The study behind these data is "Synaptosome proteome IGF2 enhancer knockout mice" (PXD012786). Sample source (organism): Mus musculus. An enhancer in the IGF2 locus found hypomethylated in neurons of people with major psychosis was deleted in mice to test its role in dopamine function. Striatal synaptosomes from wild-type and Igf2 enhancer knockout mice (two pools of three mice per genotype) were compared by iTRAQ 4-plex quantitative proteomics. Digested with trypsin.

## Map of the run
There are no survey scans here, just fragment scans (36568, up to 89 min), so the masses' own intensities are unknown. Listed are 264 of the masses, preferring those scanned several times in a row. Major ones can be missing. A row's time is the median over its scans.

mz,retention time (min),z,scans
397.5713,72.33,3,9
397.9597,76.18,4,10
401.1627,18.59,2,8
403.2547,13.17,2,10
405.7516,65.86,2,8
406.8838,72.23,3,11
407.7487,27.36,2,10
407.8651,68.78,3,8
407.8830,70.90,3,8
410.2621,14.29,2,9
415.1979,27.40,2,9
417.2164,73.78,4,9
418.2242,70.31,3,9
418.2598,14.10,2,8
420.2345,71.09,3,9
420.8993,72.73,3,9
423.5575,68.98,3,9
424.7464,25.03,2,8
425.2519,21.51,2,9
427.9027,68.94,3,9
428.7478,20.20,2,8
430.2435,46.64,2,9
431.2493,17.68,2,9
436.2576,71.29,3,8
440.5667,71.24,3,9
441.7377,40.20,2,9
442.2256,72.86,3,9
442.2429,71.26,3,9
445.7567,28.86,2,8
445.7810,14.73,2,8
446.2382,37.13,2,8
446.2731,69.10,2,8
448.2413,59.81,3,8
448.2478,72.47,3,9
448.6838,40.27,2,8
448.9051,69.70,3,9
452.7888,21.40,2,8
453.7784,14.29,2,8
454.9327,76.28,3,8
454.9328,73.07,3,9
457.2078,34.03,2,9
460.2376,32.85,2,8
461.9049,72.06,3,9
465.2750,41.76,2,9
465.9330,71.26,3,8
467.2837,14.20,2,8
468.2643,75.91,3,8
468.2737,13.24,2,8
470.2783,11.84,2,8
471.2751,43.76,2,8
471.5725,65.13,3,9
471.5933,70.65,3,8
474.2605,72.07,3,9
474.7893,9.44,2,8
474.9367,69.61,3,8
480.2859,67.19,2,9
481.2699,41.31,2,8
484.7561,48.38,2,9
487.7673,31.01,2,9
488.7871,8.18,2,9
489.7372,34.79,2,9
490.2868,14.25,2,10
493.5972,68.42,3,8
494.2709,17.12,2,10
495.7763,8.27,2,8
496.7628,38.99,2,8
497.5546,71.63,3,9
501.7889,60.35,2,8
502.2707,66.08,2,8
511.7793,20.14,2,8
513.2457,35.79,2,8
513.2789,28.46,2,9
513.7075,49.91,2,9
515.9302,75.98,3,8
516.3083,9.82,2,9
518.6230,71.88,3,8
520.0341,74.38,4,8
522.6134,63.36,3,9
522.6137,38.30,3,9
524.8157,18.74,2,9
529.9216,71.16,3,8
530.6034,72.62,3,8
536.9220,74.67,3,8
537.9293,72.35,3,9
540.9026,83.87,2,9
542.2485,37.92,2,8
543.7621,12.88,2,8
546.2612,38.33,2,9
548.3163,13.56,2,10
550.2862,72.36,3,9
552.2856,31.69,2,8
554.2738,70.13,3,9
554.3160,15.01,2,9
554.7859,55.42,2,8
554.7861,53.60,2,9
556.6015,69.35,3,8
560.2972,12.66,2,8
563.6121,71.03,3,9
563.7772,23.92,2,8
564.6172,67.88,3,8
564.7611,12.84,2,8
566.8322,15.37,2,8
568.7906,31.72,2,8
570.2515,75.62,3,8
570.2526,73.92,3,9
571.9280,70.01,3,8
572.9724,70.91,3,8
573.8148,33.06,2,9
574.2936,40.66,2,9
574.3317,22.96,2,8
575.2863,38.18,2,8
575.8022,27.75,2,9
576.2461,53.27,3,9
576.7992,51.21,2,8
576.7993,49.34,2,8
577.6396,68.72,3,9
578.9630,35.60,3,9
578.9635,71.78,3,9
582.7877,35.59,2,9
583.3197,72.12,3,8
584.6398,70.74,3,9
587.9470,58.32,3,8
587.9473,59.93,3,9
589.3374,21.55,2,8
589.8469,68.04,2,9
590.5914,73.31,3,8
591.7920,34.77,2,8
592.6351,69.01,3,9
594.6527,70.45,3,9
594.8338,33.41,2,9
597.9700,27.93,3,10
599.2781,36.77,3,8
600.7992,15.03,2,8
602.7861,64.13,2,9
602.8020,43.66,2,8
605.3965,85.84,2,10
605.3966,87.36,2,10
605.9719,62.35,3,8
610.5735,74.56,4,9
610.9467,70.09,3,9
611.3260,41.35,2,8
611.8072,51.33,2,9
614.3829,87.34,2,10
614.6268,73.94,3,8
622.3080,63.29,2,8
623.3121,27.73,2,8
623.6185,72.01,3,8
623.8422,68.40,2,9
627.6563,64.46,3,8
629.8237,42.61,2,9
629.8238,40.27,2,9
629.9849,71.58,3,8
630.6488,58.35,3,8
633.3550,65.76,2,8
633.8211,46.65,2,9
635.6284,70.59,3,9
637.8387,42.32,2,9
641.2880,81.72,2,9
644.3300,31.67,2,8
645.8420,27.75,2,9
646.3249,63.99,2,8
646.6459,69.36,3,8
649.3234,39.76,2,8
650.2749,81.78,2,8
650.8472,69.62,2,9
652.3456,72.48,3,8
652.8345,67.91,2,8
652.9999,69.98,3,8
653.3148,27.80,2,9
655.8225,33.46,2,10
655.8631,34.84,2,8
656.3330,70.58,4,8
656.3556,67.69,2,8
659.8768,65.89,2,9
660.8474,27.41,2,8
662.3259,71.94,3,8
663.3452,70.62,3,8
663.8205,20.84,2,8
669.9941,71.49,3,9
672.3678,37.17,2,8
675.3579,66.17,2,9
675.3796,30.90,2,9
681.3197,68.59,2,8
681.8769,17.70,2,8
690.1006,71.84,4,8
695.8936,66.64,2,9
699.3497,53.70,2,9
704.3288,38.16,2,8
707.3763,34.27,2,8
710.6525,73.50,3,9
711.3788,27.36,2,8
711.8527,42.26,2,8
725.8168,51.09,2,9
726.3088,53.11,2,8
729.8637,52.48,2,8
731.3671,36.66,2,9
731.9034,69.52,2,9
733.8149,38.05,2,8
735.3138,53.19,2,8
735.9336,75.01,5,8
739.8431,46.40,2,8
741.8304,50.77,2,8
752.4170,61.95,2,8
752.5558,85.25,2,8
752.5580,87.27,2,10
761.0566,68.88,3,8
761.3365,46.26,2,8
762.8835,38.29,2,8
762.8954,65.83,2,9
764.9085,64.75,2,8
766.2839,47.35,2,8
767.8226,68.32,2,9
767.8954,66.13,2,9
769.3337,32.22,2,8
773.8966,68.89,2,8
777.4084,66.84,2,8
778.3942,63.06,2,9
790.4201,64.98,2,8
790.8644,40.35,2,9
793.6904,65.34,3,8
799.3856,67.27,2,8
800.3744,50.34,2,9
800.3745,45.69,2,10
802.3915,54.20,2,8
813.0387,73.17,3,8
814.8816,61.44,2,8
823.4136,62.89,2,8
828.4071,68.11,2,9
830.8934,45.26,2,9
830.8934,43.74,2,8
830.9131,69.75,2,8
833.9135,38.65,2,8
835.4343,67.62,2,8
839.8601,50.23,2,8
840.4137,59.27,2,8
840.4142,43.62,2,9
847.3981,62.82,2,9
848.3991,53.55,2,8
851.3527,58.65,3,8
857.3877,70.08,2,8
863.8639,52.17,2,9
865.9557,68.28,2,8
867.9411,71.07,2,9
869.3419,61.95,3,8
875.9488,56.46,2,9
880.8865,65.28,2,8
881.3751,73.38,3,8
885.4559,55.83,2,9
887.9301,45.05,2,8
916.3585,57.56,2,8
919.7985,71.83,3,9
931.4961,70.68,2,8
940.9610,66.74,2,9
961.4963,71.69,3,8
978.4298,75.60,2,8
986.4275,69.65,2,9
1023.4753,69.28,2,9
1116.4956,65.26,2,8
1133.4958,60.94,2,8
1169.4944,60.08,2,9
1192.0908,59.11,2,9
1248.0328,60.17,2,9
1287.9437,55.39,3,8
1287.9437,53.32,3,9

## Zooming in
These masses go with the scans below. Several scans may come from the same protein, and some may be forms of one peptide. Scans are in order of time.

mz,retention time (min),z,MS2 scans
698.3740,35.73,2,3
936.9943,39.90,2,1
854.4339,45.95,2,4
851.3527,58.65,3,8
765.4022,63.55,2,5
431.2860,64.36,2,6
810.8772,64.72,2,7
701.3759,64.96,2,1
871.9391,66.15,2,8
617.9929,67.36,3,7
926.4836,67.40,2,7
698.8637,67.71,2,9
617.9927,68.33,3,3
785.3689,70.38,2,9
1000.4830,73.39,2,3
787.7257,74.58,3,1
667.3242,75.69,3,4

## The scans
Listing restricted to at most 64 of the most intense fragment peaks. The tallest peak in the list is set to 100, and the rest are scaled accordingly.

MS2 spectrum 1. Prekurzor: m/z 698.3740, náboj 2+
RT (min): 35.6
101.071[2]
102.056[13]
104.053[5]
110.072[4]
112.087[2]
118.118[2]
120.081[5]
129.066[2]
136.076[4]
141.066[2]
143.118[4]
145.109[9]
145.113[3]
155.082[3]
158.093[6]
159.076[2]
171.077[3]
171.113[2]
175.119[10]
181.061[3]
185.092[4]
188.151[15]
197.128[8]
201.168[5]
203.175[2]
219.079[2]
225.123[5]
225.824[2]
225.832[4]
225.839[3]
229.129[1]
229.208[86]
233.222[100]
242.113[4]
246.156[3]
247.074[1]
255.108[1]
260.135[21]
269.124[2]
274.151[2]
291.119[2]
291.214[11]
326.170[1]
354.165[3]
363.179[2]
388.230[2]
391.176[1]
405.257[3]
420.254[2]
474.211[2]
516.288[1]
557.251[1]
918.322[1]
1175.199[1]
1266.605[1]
Peptide call: (+144.10)-DMTTGIVENK(+144.10) (fairly confident)
Source protein: Guanine nucleotide-binding protein G(z) subunit alpha (Gnaz, O70443)
Annotated peaks:
102.056  imm E
104.053  imm M
145.109  tag ion
260.135  b1+
291.214  y1+
363.179  a2+
388.230  y2-NH3+
391.176  b2+
405.257  y2+
474.211  b3-H2O+
516.288  y3-H2O+

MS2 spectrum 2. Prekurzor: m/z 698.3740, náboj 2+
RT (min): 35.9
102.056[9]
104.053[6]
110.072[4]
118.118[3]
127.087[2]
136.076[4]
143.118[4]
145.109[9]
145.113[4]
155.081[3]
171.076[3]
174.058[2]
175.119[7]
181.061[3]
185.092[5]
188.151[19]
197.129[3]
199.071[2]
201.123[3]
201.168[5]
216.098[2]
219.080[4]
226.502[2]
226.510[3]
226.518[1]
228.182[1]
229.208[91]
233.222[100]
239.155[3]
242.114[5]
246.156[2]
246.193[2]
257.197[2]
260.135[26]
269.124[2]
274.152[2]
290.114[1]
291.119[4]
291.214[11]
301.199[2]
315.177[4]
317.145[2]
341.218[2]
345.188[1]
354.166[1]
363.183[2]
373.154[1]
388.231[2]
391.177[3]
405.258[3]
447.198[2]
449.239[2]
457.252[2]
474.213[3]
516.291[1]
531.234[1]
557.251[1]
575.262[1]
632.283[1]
Same precursor as scan 1 and at about the same time. The peaks in common include that scan's b1+, b2+, y1+ and y2+.
Peptide call: (+144.10)-DMTTGIVENK(+144.10) (fairly confident)
Source protein: Guanine nucleotide-binding protein G(z) subunit alpha (Gnaz, O70443)
Annotated peaks:
102.056  imm E
104.053  imm M
145.109  tag ion
260.135  b1+
291.214  y1+
363.183  a2+
388.231  y2-NH3+
391.177  b2+
405.258  y2+
474.213  b3-H2O+
516.291  y3-H2O+
575.262  b4-H2O+
632.283  b5-H2O+

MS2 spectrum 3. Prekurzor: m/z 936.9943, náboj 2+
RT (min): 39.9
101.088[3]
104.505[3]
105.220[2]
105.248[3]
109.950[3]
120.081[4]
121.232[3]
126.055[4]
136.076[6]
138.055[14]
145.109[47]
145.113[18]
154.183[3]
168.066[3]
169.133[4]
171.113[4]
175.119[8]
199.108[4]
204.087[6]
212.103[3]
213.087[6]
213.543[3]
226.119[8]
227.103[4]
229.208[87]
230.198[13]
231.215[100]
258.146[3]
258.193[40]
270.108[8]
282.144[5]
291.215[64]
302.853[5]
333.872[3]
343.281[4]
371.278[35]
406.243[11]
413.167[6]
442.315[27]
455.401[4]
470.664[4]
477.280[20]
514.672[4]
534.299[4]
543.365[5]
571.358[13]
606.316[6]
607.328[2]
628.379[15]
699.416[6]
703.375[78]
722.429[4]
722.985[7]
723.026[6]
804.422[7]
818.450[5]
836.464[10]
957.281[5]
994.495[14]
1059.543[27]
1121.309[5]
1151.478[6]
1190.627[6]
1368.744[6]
Peptide call: (+144.10)-IIAEGAN(+0.98)GPTTPEADK(+144.10) (fairly confident)
Source protein: Glutamate dehydrogenase 1, mitochondrial (Glud1, P26443)
Annotated peaks:
145.109  tag ion
171.113  int PT-CO
199.108  int PT
227.103  int PE
230.198  a1+
258.193  b1+
270.108  int N(+0.98)GP
291.215  y1+
343.281  a2+
371.278  b2+
406.243  y2+
413.167  int PEAD
442.315  b3+
477.280  y3+
543.365  a4+
571.358  b4+
606.316  y4+
628.379  b5+
699.416  b6+
703.375  y5+
804.422  y6+
1059.543  y9+

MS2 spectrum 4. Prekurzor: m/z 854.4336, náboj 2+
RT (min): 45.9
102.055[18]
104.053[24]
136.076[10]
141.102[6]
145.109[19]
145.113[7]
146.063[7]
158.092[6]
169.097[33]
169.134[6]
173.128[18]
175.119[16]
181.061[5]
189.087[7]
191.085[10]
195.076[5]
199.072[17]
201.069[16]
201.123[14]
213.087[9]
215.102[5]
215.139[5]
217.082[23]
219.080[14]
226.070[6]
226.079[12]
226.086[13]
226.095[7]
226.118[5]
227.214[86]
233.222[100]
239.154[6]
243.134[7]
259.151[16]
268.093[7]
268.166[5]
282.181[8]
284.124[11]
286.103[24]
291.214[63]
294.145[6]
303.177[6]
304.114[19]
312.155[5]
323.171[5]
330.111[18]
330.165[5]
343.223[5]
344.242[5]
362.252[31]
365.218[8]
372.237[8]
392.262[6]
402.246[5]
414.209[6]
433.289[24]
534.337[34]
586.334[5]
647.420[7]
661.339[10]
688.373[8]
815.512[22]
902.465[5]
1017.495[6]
Peptide call: MSESLETDPAITAAK(+144.10) (confident)
Source protein: Ras-related protein Rab-3C (Rab3c, P62823)
Annotated peaks:
102.055  imm E
104.053  imm M
145.109  tag ion
191.085  a2+
201.069  b2-H2O+
219.080  b2+
282.181  int PAI
284.124  int DPA
286.103  int SES-H2O
291.214  y1+
304.114  int SES
312.155  int ESL-H2O
330.111  b3-H2O+
330.165  int ESL
344.242  y2-H2O+
362.252  y2+
433.289  y3+
534.337  y4+
647.420  y5+
815.512  y7+

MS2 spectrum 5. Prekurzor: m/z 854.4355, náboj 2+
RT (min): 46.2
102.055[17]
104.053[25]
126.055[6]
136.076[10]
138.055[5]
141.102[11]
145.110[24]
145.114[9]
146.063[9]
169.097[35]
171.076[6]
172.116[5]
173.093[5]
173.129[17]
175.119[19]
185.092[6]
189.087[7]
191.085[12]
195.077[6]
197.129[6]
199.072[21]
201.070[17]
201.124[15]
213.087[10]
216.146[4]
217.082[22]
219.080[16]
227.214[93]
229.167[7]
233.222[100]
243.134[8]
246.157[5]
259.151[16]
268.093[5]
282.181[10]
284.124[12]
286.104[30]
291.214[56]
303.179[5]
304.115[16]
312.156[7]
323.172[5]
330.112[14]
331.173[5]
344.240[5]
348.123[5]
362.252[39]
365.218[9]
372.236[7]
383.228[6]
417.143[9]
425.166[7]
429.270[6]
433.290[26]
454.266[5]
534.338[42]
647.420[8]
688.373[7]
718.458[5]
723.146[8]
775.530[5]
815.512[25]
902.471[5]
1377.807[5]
Same precursor as scan 4 and at about the same time. The peaks in common include scan 4's b2+, y1+, y2+, y3+, y4+, y5+ and y7+.
Peptide call: MSESLETDPAITAAK(+144.10) (confident)
Source protein: Ras-related protein Rab-3C (Rab3c, P62823)
Annotated peaks:
102.055  imm E
104.053  imm M
145.110  tag ion
191.085  a2+
201.070  b2-H2O+
219.080  b2+
282.181  int PAI
284.124  int DPA
286.104  int SES-H2O
291.214  y1+
304.115  int SES
330.112  b3-H2O+
344.240  y2-H2O+
348.123  b3+
362.252  y2+
383.228  int PAIT
417.143  b4-H2O+
433.290  y3+
454.266  int PAITA
534.338  y4+
647.420  y5+
718.458  y6+
815.512  y7+

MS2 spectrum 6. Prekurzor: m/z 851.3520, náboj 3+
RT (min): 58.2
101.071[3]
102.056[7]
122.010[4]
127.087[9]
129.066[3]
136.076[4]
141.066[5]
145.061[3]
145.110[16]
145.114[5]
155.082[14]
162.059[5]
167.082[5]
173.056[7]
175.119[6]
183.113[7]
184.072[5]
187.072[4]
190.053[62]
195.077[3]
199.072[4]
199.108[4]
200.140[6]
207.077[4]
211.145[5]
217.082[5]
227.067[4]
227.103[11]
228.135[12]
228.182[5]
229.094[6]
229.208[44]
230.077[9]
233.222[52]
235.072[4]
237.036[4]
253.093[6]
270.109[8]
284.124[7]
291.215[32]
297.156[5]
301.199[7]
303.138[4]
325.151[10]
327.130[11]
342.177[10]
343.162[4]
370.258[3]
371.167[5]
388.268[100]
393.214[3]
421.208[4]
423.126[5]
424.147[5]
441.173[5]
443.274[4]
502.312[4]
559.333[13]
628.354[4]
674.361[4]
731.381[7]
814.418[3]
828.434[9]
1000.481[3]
Peptide call: (+42.01)-M(+15.99)LNNLTDC(+45.99)EDGDGGANPGDGNPK(+144.10) (fairly confident)
Source protein: Isoform 2 of Solute carrier family 12 member 5 (Slc12a5, Q91V14-2) (or a close relative)
Annotated peaks:
102.056  imm E
145.110  tag ion
162.059  a1+
190.053  b1+
230.077  int GDG
270.109  int PGD
291.215  y1+
303.138  b2+
327.130  int PGDG
342.177  int LNN
370.258  y2-H2O+
388.268  y2+
441.173  int PGDGN
502.312  y3+
559.333  y4+
674.361  y5+
731.381  y6+
828.434  y7+

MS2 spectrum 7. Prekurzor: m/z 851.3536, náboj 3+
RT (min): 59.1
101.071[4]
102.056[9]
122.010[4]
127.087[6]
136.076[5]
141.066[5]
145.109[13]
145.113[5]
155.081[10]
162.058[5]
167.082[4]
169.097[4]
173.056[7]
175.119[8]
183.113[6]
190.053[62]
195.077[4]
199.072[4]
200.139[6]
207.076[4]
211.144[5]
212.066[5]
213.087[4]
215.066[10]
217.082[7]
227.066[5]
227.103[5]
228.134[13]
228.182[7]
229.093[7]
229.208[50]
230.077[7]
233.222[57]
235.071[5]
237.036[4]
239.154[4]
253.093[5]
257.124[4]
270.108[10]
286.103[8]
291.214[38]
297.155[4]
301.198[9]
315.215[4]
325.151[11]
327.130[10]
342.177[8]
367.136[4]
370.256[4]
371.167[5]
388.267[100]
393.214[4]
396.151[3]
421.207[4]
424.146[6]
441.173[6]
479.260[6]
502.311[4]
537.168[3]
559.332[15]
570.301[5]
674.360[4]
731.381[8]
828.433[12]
The same precursor as scan 6. Shared peaks include scan 6's b1+, y1+, y2+, y3+, y4+, y5+, y6+ and y7+.
Peptide call: (+42.01)-M(+15.99)LNNLTDC(+45.99)EDGDGGANPGDGNPK(+144.10) (fairly confident)
Source protein: Isoform 2 of Solute carrier family 12 member 5 (Slc12a5, Q91V14-2) (or a close relative)
Annotated peaks:
102.056  imm E
145.109  tag ion
162.058  a1+
190.053  b1+
230.077  int GDG
270.108  int PGD
291.214  y1+
327.130  int PGDG
342.177  int LNN
370.256  y2-H2O+
388.267  y2+
441.173  int PGDGN
502.311  y3+
559.332  y4+
674.360  y5+
731.381  y6+
828.433  y7+

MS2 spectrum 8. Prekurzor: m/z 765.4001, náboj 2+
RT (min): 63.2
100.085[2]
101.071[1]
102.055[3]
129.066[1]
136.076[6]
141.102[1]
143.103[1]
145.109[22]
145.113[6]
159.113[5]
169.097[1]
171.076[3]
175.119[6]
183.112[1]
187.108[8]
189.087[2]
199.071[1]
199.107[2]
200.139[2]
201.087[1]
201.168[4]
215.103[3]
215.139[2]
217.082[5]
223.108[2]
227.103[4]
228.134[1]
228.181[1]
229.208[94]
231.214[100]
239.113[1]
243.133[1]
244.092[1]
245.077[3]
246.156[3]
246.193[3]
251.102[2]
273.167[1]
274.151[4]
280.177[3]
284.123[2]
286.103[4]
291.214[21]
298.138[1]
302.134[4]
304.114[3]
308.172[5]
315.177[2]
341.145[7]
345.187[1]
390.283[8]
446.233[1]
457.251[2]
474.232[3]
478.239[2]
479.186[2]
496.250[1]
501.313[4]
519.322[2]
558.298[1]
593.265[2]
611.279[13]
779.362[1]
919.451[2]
Peptide call: (+144.10)-YSTDVSVDEVK(+144.10) (confident)
Source protein: Glutamate dehydrogenase 1, mitochondrial (Glud1, P26443)
Annotated peaks:
102.055  imm E
136.076  imm Y
145.109  tag ion
280.177  a1+
291.214  y1+
308.172  b1+
390.283  y2+
478.239  b3-H2O+
496.250  b3+
501.313  y3-H2O+
519.322  y3+
593.265  b4-H2O+
611.279  b4+
779.362  b6-H2O+

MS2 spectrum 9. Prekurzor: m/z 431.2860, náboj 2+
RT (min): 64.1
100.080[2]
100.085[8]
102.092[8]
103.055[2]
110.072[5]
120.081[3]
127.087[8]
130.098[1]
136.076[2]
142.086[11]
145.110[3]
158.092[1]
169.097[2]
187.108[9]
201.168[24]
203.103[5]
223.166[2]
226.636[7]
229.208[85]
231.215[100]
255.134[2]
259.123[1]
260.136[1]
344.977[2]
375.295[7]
Peptide call: not identified

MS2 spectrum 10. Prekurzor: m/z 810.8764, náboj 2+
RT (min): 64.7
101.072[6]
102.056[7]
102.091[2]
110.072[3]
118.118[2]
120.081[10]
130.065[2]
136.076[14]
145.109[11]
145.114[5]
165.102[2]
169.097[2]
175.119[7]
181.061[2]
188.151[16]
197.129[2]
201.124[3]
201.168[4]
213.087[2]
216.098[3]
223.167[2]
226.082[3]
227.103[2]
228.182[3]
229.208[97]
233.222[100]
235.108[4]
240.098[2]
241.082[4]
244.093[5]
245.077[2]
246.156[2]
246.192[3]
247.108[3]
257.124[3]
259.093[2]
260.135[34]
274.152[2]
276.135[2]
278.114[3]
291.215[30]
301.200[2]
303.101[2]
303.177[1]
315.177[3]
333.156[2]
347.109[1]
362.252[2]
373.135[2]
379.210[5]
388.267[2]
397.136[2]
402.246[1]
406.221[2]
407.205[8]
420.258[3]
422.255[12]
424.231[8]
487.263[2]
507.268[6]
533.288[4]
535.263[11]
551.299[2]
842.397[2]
Peptide call: (+144.10)-DFQYNEEEMK(+144.10) (confident)
Source protein: V-type proton ATPase subunit C 1 (Atp6v1c1, Q9Z1G3)
Annotated peaks:
101.072  imm Q
102.056  imm E
120.081  imm F
136.076  imm Y
145.109  tag ion
260.135  b1+
291.215  y1+
373.135  int NEE
379.210  a2+
407.205  b2+
422.255  y2+
507.268  a3+
533.288  y3-H2O+
535.263  b3+
551.299  y3+

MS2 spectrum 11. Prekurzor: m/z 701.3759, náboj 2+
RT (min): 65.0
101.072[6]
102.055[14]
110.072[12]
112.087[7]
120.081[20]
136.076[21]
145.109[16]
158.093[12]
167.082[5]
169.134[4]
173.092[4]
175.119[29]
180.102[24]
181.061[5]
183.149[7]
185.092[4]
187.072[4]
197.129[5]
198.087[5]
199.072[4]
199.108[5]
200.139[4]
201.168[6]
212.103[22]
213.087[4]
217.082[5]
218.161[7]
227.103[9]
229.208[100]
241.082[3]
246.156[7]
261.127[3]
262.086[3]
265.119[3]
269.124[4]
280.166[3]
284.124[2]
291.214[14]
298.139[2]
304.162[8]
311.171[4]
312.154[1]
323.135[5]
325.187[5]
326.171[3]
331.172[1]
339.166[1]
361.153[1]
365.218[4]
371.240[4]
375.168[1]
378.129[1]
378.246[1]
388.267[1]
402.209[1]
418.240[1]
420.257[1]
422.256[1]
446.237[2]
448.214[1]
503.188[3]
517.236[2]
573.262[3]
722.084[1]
Peptide call: (+144.10)-TAEPNLQSLER (fairly confident)
Source protein: Protein tweety homolog 3 (Ttyh3, Q6P5F7)
Annotated peaks:
101.072  imm Q
102.055  imm E
112.087  imm R-NH3
145.109  tag ion
158.093  y1-NH3+
175.119  y1+
218.161  a1+
246.156  b1+
304.162  y2+
418.240  a3+
446.237  b3+

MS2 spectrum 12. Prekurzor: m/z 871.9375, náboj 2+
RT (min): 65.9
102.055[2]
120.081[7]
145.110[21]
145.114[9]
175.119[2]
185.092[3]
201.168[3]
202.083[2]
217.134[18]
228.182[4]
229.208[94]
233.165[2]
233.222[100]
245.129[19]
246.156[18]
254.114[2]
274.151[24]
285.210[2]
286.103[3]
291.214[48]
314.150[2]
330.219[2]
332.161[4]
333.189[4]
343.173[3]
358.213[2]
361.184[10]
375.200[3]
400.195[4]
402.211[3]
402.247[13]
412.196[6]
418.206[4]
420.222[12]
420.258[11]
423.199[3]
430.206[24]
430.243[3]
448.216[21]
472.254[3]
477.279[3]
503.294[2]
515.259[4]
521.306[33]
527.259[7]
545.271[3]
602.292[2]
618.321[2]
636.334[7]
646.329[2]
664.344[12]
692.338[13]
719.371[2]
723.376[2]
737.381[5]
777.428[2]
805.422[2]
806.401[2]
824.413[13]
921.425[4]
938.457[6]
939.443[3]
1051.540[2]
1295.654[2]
Peptide call: (+144.10)-ESSPFINSTDTEK(+144.10) (confident)
Source protein: Isoform 2 of Solute carrier family 12 member 5 (Slc12a5, Q91V14-2) (or a close relative)
Annotated peaks:
102.055  imm E
120.081  imm F
145.110  tag ion
185.092  int SP
202.083  int NS
217.134  int PF-CO
245.129  int PF
246.156  a1+
274.151  b1+
291.214  y1+
314.150  int SPF-H2O
332.161  int SPF
333.189  a2+
343.173  b2-H2O+
358.213  int PFI
361.184  b2+
375.200  int FIN
402.247  y2-H2O+
420.222  a3+
420.258  y2+
430.206  b3-H2O+
448.216  b3+
472.254  int PFIN
503.294  y3-H2O+
521.306  y3+
527.259  b4-H2O+
545.271  b4+
618.321  y4-H2O+
636.334  y4+
664.344  a5+
692.338  b5+
719.371  y5-H2O+
737.381  y5+
777.428  a6+
805.422  b6+
806.401  y6-H2O+
824.413  y6+
921.425  y7-NH3+
938.457  y7+
1051.540  y8+
1295.654  y10+

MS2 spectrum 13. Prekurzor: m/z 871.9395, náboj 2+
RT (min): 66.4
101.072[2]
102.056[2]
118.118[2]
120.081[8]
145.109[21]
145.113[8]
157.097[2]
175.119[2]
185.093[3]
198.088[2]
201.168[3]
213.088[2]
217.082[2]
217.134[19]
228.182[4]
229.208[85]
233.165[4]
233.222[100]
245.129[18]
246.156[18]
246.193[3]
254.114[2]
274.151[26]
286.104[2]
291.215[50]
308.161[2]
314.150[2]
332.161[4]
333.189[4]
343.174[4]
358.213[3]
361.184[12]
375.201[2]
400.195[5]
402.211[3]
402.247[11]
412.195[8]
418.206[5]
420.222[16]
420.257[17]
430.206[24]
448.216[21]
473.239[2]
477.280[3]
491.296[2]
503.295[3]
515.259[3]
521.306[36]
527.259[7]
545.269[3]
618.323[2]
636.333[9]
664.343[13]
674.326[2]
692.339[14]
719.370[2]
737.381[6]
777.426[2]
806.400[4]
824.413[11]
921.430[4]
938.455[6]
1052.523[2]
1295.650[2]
Same precursor as scan 12. The peaks in common include scan 12's y1+, y2+, y3+, y4+, y5+, y6+, y7+ and y10+.
Peptide call: (+144.10)-ESSPFINSTDTEK(+144.10) (confident)
Source protein: Isoform 2 of Solute carrier family 12 member 5 (Slc12a5, Q91V14-2) (or a close relative)
Annotated peaks:
102.056  imm E
120.081  imm F
145.109  tag ion
157.097  int SP-CO
185.093  int SP
217.082  int TD
217.134  int PF-CO
245.129  int PF
246.156  a1+
274.151  b1+
291.215  y1+
314.150  int SPF-H2O
332.161  int SPF
333.189  a2+
343.174  b2-H2O+
358.213  int PFI
361.184  b2+
375.201  int FIN
402.247  y2-H2O+
420.222  a3+
420.257  y2+
430.206  b3-H2O+
448.216  b3+
503.295  y3-H2O+
521.306  y3+
527.259  b4-H2O+
545.269  b4+
618.323  y4-H2O+
636.333  y4+
664.343  a5+
674.326  b5-H2O+
692.339  b5+
719.370  y5-H2O+
737.381  y5+
806.400  y6-H2O+
824.413  y6+
921.430  y7-NH3+
938.455  y7+
1295.650  y10+

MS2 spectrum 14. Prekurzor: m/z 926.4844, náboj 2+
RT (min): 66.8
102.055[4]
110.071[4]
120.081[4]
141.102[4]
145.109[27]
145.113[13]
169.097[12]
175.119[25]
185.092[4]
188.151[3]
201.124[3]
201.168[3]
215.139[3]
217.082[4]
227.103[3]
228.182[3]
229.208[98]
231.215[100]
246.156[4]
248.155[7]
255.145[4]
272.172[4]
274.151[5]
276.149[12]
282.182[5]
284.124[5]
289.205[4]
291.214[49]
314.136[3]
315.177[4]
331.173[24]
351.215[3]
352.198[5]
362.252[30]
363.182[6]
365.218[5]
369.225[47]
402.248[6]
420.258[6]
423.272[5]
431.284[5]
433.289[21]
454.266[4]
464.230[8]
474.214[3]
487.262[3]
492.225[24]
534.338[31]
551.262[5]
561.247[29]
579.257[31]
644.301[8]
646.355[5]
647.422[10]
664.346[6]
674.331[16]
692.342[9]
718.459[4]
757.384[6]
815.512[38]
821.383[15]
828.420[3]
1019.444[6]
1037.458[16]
Compared with scan 5, the neutral mass is about 144.10 Da heavier. Recurring here: scan 5's y1+, y2+, y3+, y4+, y5+, y6+ and y7+. Moved by the same mass: that scan's b2+ to 363.182, b3+ to 492.225.
Peptide call: (+144.10)-MSESLETDPAITAAK(+144.10) (confident)
Source protein: Ras-related protein Rab-3C (Rab3c, P62823)
Annotated peaks:
102.055  imm E
141.102  int PA-CO
145.109  tag ion
169.097  int PA
201.124  int SL
215.139  int IT
217.082  int SE
248.155  a1+
276.149  b1+
282.182  int PAI
284.124  int DPA
291.214  y1+
314.136  int TDP
362.252  y2+
363.182  b2+
433.289  y3+
454.266  int PAITA
464.230  a3+
474.214  b3-H2O+
492.225  b3+
534.338  y4+
551.262  a4+
561.247  b4-H2O+
579.257  b4+
647.422  y5+
664.346  a5+
674.331  b5-H2O+
692.342  b5+
718.459  y6+
815.512  y7+
821.383  b6+
1019.444  b8-H2O+
1037.458  b8+

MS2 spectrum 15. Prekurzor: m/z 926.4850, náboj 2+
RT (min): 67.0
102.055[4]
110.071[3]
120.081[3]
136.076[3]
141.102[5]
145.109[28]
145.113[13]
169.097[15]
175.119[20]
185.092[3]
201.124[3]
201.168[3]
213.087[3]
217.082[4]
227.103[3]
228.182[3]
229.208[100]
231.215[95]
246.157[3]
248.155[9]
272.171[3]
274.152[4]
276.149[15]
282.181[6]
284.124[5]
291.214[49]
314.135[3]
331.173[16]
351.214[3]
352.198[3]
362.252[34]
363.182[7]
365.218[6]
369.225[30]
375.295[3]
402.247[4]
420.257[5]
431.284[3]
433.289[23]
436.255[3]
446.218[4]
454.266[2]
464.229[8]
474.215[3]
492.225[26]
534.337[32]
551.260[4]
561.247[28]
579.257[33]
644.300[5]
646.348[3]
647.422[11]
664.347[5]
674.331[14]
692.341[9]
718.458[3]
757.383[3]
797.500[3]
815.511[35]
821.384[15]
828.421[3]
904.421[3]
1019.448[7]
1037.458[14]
Same precursor as scan 14 and at about the same time. Recurring here: that scan's b8+, y1+, y2+, y3+, y4+, y5+, y6+ and y7+.
Peptide call: (+144.10)-MSESLETDPAITAAK(+144.10) (confident)
Source protein: Ras-related protein Rab-3C (Rab3c, P62823)
Annotated peaks:
102.055  imm E
141.102  int PA-CO
145.109  tag ion
169.097  int PA
185.092  int DP-CO
201.124  int SL
213.087  int DP
217.082  int SE
248.155  a1+
276.149  b1+
282.181  int PAI
284.124  int DPA
291.214  y1+
314.135  int TDP
362.252  y2+
363.182  b2+
433.289  y3+
454.266  int PAITA
464.229  a3+
474.215  b3-H2O+
492.225  b3+
534.337  y4+
551.260  a4+
561.247  b4-H2O+
579.257  b4+
647.422  y5+
664.347  a5+
674.331  b5-H2O+
692.341  b5+
718.458  y6+
797.500  y7-H2O+
815.511  y7+
821.384  b6+
904.421  b7-H2O+
1019.448  b8-H2O+
1037.458  b8+

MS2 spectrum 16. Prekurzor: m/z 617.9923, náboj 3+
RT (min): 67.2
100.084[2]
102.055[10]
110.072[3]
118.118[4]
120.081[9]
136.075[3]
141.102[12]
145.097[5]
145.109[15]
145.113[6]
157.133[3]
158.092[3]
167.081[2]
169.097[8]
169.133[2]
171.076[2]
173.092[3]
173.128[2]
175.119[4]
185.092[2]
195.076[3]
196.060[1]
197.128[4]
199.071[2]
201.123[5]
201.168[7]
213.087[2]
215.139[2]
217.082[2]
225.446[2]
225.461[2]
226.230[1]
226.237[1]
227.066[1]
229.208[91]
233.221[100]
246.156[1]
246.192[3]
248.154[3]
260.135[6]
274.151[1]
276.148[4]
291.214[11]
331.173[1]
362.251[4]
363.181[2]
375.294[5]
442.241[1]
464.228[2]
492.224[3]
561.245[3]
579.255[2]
The same neutral mass as scan 15, in a different charge state and at about the same time. Recurring here: that scan's b1+, b2+, b3+, b4+, y1+ and y2+.
Peptide call: (+144.10)-MSESLETDPAITAAK(+144.10) (fairly confident)
Source protein: Ras-related protein Rab-3C (Rab3c, P62823)
Annotated peaks:
102.055  imm E
145.109  tag ion
248.154  a1+
276.148  b1+
291.214  y1+
362.251  y2+
363.181  b2+
464.228  a3+
492.224  b3+
561.245  b4-H2O+
579.255  b4+

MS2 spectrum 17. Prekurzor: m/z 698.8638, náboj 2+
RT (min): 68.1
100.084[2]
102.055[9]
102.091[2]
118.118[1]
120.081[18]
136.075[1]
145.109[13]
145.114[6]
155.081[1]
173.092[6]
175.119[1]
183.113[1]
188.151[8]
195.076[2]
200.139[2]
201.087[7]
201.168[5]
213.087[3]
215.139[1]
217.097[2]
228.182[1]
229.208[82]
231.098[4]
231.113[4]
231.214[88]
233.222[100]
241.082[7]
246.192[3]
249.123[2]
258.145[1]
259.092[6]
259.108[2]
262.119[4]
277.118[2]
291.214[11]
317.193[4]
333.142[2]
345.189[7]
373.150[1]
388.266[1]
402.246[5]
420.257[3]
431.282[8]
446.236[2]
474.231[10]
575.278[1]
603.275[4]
Peptide call: (+144.10)-AEEEFNIEK(+144.10) (confident)
Source protein: V-type proton ATPase subunit E 1 (Atp6v1e1, P50518) (or a close relative)
Annotated peaks:
102.055  imm E
120.081  imm F
145.109  tag ion
188.151  a1+
291.214  y1+
317.193  a2+
345.189  b2+
402.246  y2-H2O+
420.257  y2+
446.236  a3+
474.231  b3+
575.278  a4+
603.275  b4+

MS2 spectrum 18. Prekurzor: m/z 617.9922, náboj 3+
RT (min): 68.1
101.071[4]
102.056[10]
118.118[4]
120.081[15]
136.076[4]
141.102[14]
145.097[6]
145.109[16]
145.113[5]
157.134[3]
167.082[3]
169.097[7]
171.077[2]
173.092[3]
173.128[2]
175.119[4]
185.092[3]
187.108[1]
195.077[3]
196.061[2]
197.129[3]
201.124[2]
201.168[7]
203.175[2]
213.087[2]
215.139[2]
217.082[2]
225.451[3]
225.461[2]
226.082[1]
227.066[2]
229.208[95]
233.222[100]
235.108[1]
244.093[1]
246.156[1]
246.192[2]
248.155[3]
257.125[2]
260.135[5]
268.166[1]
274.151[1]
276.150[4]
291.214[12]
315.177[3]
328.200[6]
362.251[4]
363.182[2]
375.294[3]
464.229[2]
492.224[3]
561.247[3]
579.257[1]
The same precursor as scan 16. Shared peaks include that scan's b1+, b2+, b3+, b4+, y1+ and y2+.
Peptide call: (+144.10)-MSESLETDPAITAAK(+144.10) (fairly confident)
Source protein: Ras-related protein Rab-3C (Rab3c, P62823)
Annotated peaks:
102.056  imm E
145.109  tag ion
248.155  a1+
276.150  b1+
291.214  y1+
362.251  y2+
363.182  b2+
464.229  a3+
492.224  b3+
561.247  b4-H2O+
579.257  b4+

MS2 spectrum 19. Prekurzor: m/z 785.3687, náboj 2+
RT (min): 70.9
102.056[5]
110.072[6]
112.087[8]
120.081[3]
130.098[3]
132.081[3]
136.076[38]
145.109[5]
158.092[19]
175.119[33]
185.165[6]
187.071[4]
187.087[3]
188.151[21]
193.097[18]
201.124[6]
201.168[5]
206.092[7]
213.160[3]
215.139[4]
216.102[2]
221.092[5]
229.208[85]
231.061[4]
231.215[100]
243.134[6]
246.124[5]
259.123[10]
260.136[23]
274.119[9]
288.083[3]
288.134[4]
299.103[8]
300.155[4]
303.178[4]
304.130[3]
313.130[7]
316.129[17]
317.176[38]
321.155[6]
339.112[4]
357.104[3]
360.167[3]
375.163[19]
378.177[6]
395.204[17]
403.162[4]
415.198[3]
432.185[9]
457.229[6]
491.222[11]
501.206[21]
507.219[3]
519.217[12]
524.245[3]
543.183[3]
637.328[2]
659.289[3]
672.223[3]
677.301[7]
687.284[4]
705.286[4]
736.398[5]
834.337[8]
Peptide call: (+144.10)-DDGSWEVIEGYR (confident)
Source protein: Glutamate dehydrogenase 1, mitochondrial (Glud1, P26443)
Annotated peaks:
102.056  imm E
112.087  imm R-NH3
136.076  imm Y
145.109  tag ion
158.092  y1-NH3+
175.119  y1+
260.136  b1+
300.155  int IEG
321.155  y2-NH3+
375.163  b2+
378.177  y3-NH3+
395.204  y3+
403.162  int SWE
415.198  int WEV
432.185  b3+
491.222  a4+
501.206  b4-H2O+
507.219  y4-NH3+
519.217  b4+
524.245  y4+
637.328  y5+
687.284  b5-H2O+
736.398  y6+
834.337  b6+

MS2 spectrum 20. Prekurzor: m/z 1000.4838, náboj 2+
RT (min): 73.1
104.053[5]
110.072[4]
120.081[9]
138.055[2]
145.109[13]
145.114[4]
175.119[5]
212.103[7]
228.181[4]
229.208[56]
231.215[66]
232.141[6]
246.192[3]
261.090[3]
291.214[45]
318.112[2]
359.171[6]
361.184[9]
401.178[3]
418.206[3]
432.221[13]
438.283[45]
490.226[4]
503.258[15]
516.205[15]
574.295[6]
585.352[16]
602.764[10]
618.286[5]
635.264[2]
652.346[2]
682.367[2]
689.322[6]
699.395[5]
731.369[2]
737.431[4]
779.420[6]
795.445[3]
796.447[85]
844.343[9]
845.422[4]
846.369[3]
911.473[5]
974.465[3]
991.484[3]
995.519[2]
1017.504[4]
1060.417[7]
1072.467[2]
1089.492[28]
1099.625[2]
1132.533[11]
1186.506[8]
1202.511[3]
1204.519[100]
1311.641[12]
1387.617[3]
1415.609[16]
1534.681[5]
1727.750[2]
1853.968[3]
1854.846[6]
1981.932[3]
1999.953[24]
Peptide call: (+144.10)-SEAAADREDDPNFFK(+144.10) (confident)
Source protein: Glutamate dehydrogenase 1, mitochondrial (Glud1, P26443)
Annotated peaks:
120.081  imm F
145.109  tag ion
212.103  int PN
232.141  b1+
291.214  y1+
359.171  int PNF
361.184  b2+
401.178  int DRE
432.221  b3+
438.283  y2+
503.258  b4+
516.205  int DRED
574.295  b5+
585.352  y3+
602.764  b10++
682.367  y4-NH3+
689.322  b6+
699.395  y4+
779.420  y5-NH3+
796.447  y5+
845.422  b7+
846.369  b14-H2O++
911.473  y6+
974.465  b8+
991.484  prec-H2O++
1072.467  b9-NH3+
1089.492  b9+
1186.506  b10-H2O+
1204.519  b10+
1311.641  y9+
1387.617  a12+
1415.609  b12+
1999.953  prec+

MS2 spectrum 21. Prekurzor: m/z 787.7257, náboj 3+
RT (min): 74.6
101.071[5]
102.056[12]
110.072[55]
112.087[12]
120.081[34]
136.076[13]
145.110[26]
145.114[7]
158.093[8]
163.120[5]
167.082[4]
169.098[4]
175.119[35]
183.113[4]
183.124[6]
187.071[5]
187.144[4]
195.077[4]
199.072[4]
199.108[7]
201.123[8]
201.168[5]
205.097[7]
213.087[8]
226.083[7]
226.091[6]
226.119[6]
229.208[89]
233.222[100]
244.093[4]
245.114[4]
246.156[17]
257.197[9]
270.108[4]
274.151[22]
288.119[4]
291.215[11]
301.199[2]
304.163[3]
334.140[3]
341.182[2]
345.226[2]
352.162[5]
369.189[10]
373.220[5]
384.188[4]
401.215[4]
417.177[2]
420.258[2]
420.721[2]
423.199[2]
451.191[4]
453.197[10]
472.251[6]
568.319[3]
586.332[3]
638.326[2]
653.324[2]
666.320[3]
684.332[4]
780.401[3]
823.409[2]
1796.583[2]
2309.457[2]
Peptide call: (+144.10)-EVFGETLNESRDPDRAPER (fairly confident)
Source protein: BTB/POZ domain-containing protein KCTD16 (Kctd16, Q5DTY9)
Annotated peaks:
102.056  imm E
112.087  imm R-NH3
120.081  imm F
145.110  tag ion
158.093  y1-NH3+
175.119  y1+
246.156  a1+
270.108  int GET-H2O
274.151  b1+
288.119  int GET
304.163  y2+
334.140  int FGE
345.226  a2+
369.189  int RDP
373.220  b2+
384.188  y3-NH3+
401.215  y3+
420.721  y7++
472.251  y4+
666.320  int PDRAPE
823.409  y7-NH3+

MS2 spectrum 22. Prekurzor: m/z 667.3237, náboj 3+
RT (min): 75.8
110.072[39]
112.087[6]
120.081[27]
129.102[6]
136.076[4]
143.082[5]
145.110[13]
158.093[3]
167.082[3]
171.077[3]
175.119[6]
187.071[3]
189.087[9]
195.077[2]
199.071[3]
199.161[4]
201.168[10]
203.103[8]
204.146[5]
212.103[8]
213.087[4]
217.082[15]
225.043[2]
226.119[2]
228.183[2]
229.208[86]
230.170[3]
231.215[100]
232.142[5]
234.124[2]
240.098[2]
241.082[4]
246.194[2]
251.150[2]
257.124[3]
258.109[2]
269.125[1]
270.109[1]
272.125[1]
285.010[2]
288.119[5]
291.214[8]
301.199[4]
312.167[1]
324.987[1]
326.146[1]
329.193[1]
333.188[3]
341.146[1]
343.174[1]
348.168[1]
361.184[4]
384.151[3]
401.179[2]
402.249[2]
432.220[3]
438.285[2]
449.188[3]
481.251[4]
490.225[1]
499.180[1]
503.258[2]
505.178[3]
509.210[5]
Peptide call: (+144.10)-SEAAADREDDPNFFK(+144.10) (tentative)
Source protein: Glutamate dehydrogenase 1, mitochondrial (Glud1, P26443), if the peptide is right
Annotated peaks:
112.087  imm R-NH3
120.081  imm F
145.110  tag ion
204.146  a1+
232.142  b1+
291.214  y1+
333.188  a2+
343.174  b2-H2O+
361.184  b2+
432.220  b3+
438.285  y2+
503.258  b4+

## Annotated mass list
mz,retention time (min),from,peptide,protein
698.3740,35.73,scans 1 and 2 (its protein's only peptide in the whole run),(+144.10)-DMTTGIVENK(+144.10),Gnaz (rests on one peptide)
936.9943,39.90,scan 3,(+144.10)-IIAEGAN(+0.98)GPTTPEADK(+144.10),Glud1
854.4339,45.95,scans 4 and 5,MSESLETDPAITAAK(+144.10),Rab3c
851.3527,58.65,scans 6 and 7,(+42.01)-M(+15.99)LNNLTDC(+45.99)EDGDGGANPGDGNPK(+144.10),Slc12a5 (or a close relative)
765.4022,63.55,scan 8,(+144.10)-YSTDVSVDEVK(+144.10),Glud1
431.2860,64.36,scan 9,unassigned,-
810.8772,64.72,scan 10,(+144.10)-DFQYNEEEMK(+144.10),Atp6v1c1
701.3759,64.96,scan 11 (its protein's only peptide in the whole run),(+144.10)-TAEPNLQSLER,Ttyh3 (rests on one peptide)
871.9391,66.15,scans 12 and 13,(+144.10)-ESSPFINSTDTEK(+144.10),Slc12a5 (or a close relative)
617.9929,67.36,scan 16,(+144.10)-MSESLETDPAITAAK(+144.10),Rab3c
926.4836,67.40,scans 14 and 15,(+144.10)-MSESLETDPAITAAK(+144.10),Rab3c
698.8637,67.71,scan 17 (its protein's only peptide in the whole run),(+144.10)-AEEEFNIEK(+144.10),Atp6v1e1 (or a close relative) (rests on one peptide)
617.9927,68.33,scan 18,(+144.10)-MSESLETDPAITAAK(+144.10),Rab3c
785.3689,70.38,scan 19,(+144.10)-DDGSWEVIEGYR,Glud1
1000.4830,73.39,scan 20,(+144.10)-SEAAADREDDPNFFK(+144.10),Glud1
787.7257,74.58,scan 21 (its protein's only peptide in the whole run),(+144.10)-EVFGETLNESRDPDRAPER,Kctd16 (rests on one peptide)
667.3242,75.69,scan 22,(+144.10)-SEAAADREDDPNFFK(+144.10) (only a guess),"Glud1, if the peptide is right"

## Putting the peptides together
- Scans 3, 8, 19 and 20: 4 peptides of Glutamate dehydrogenase 1, mitochondrial (Glud1, P26443). These scans cover residues 54-68, 125-136, 152-162 and 400-415 of its 558 residues. Scan 22 may belong here too.
- Scans 6, 7, 12 and 13: 2 peptides of Isoform 2 of Solute carrier family 12 member 5 (Slc12a5, Q91V14-2). These scans cover residues 1-36 of its 1115 residues. Each could also come from a close relative.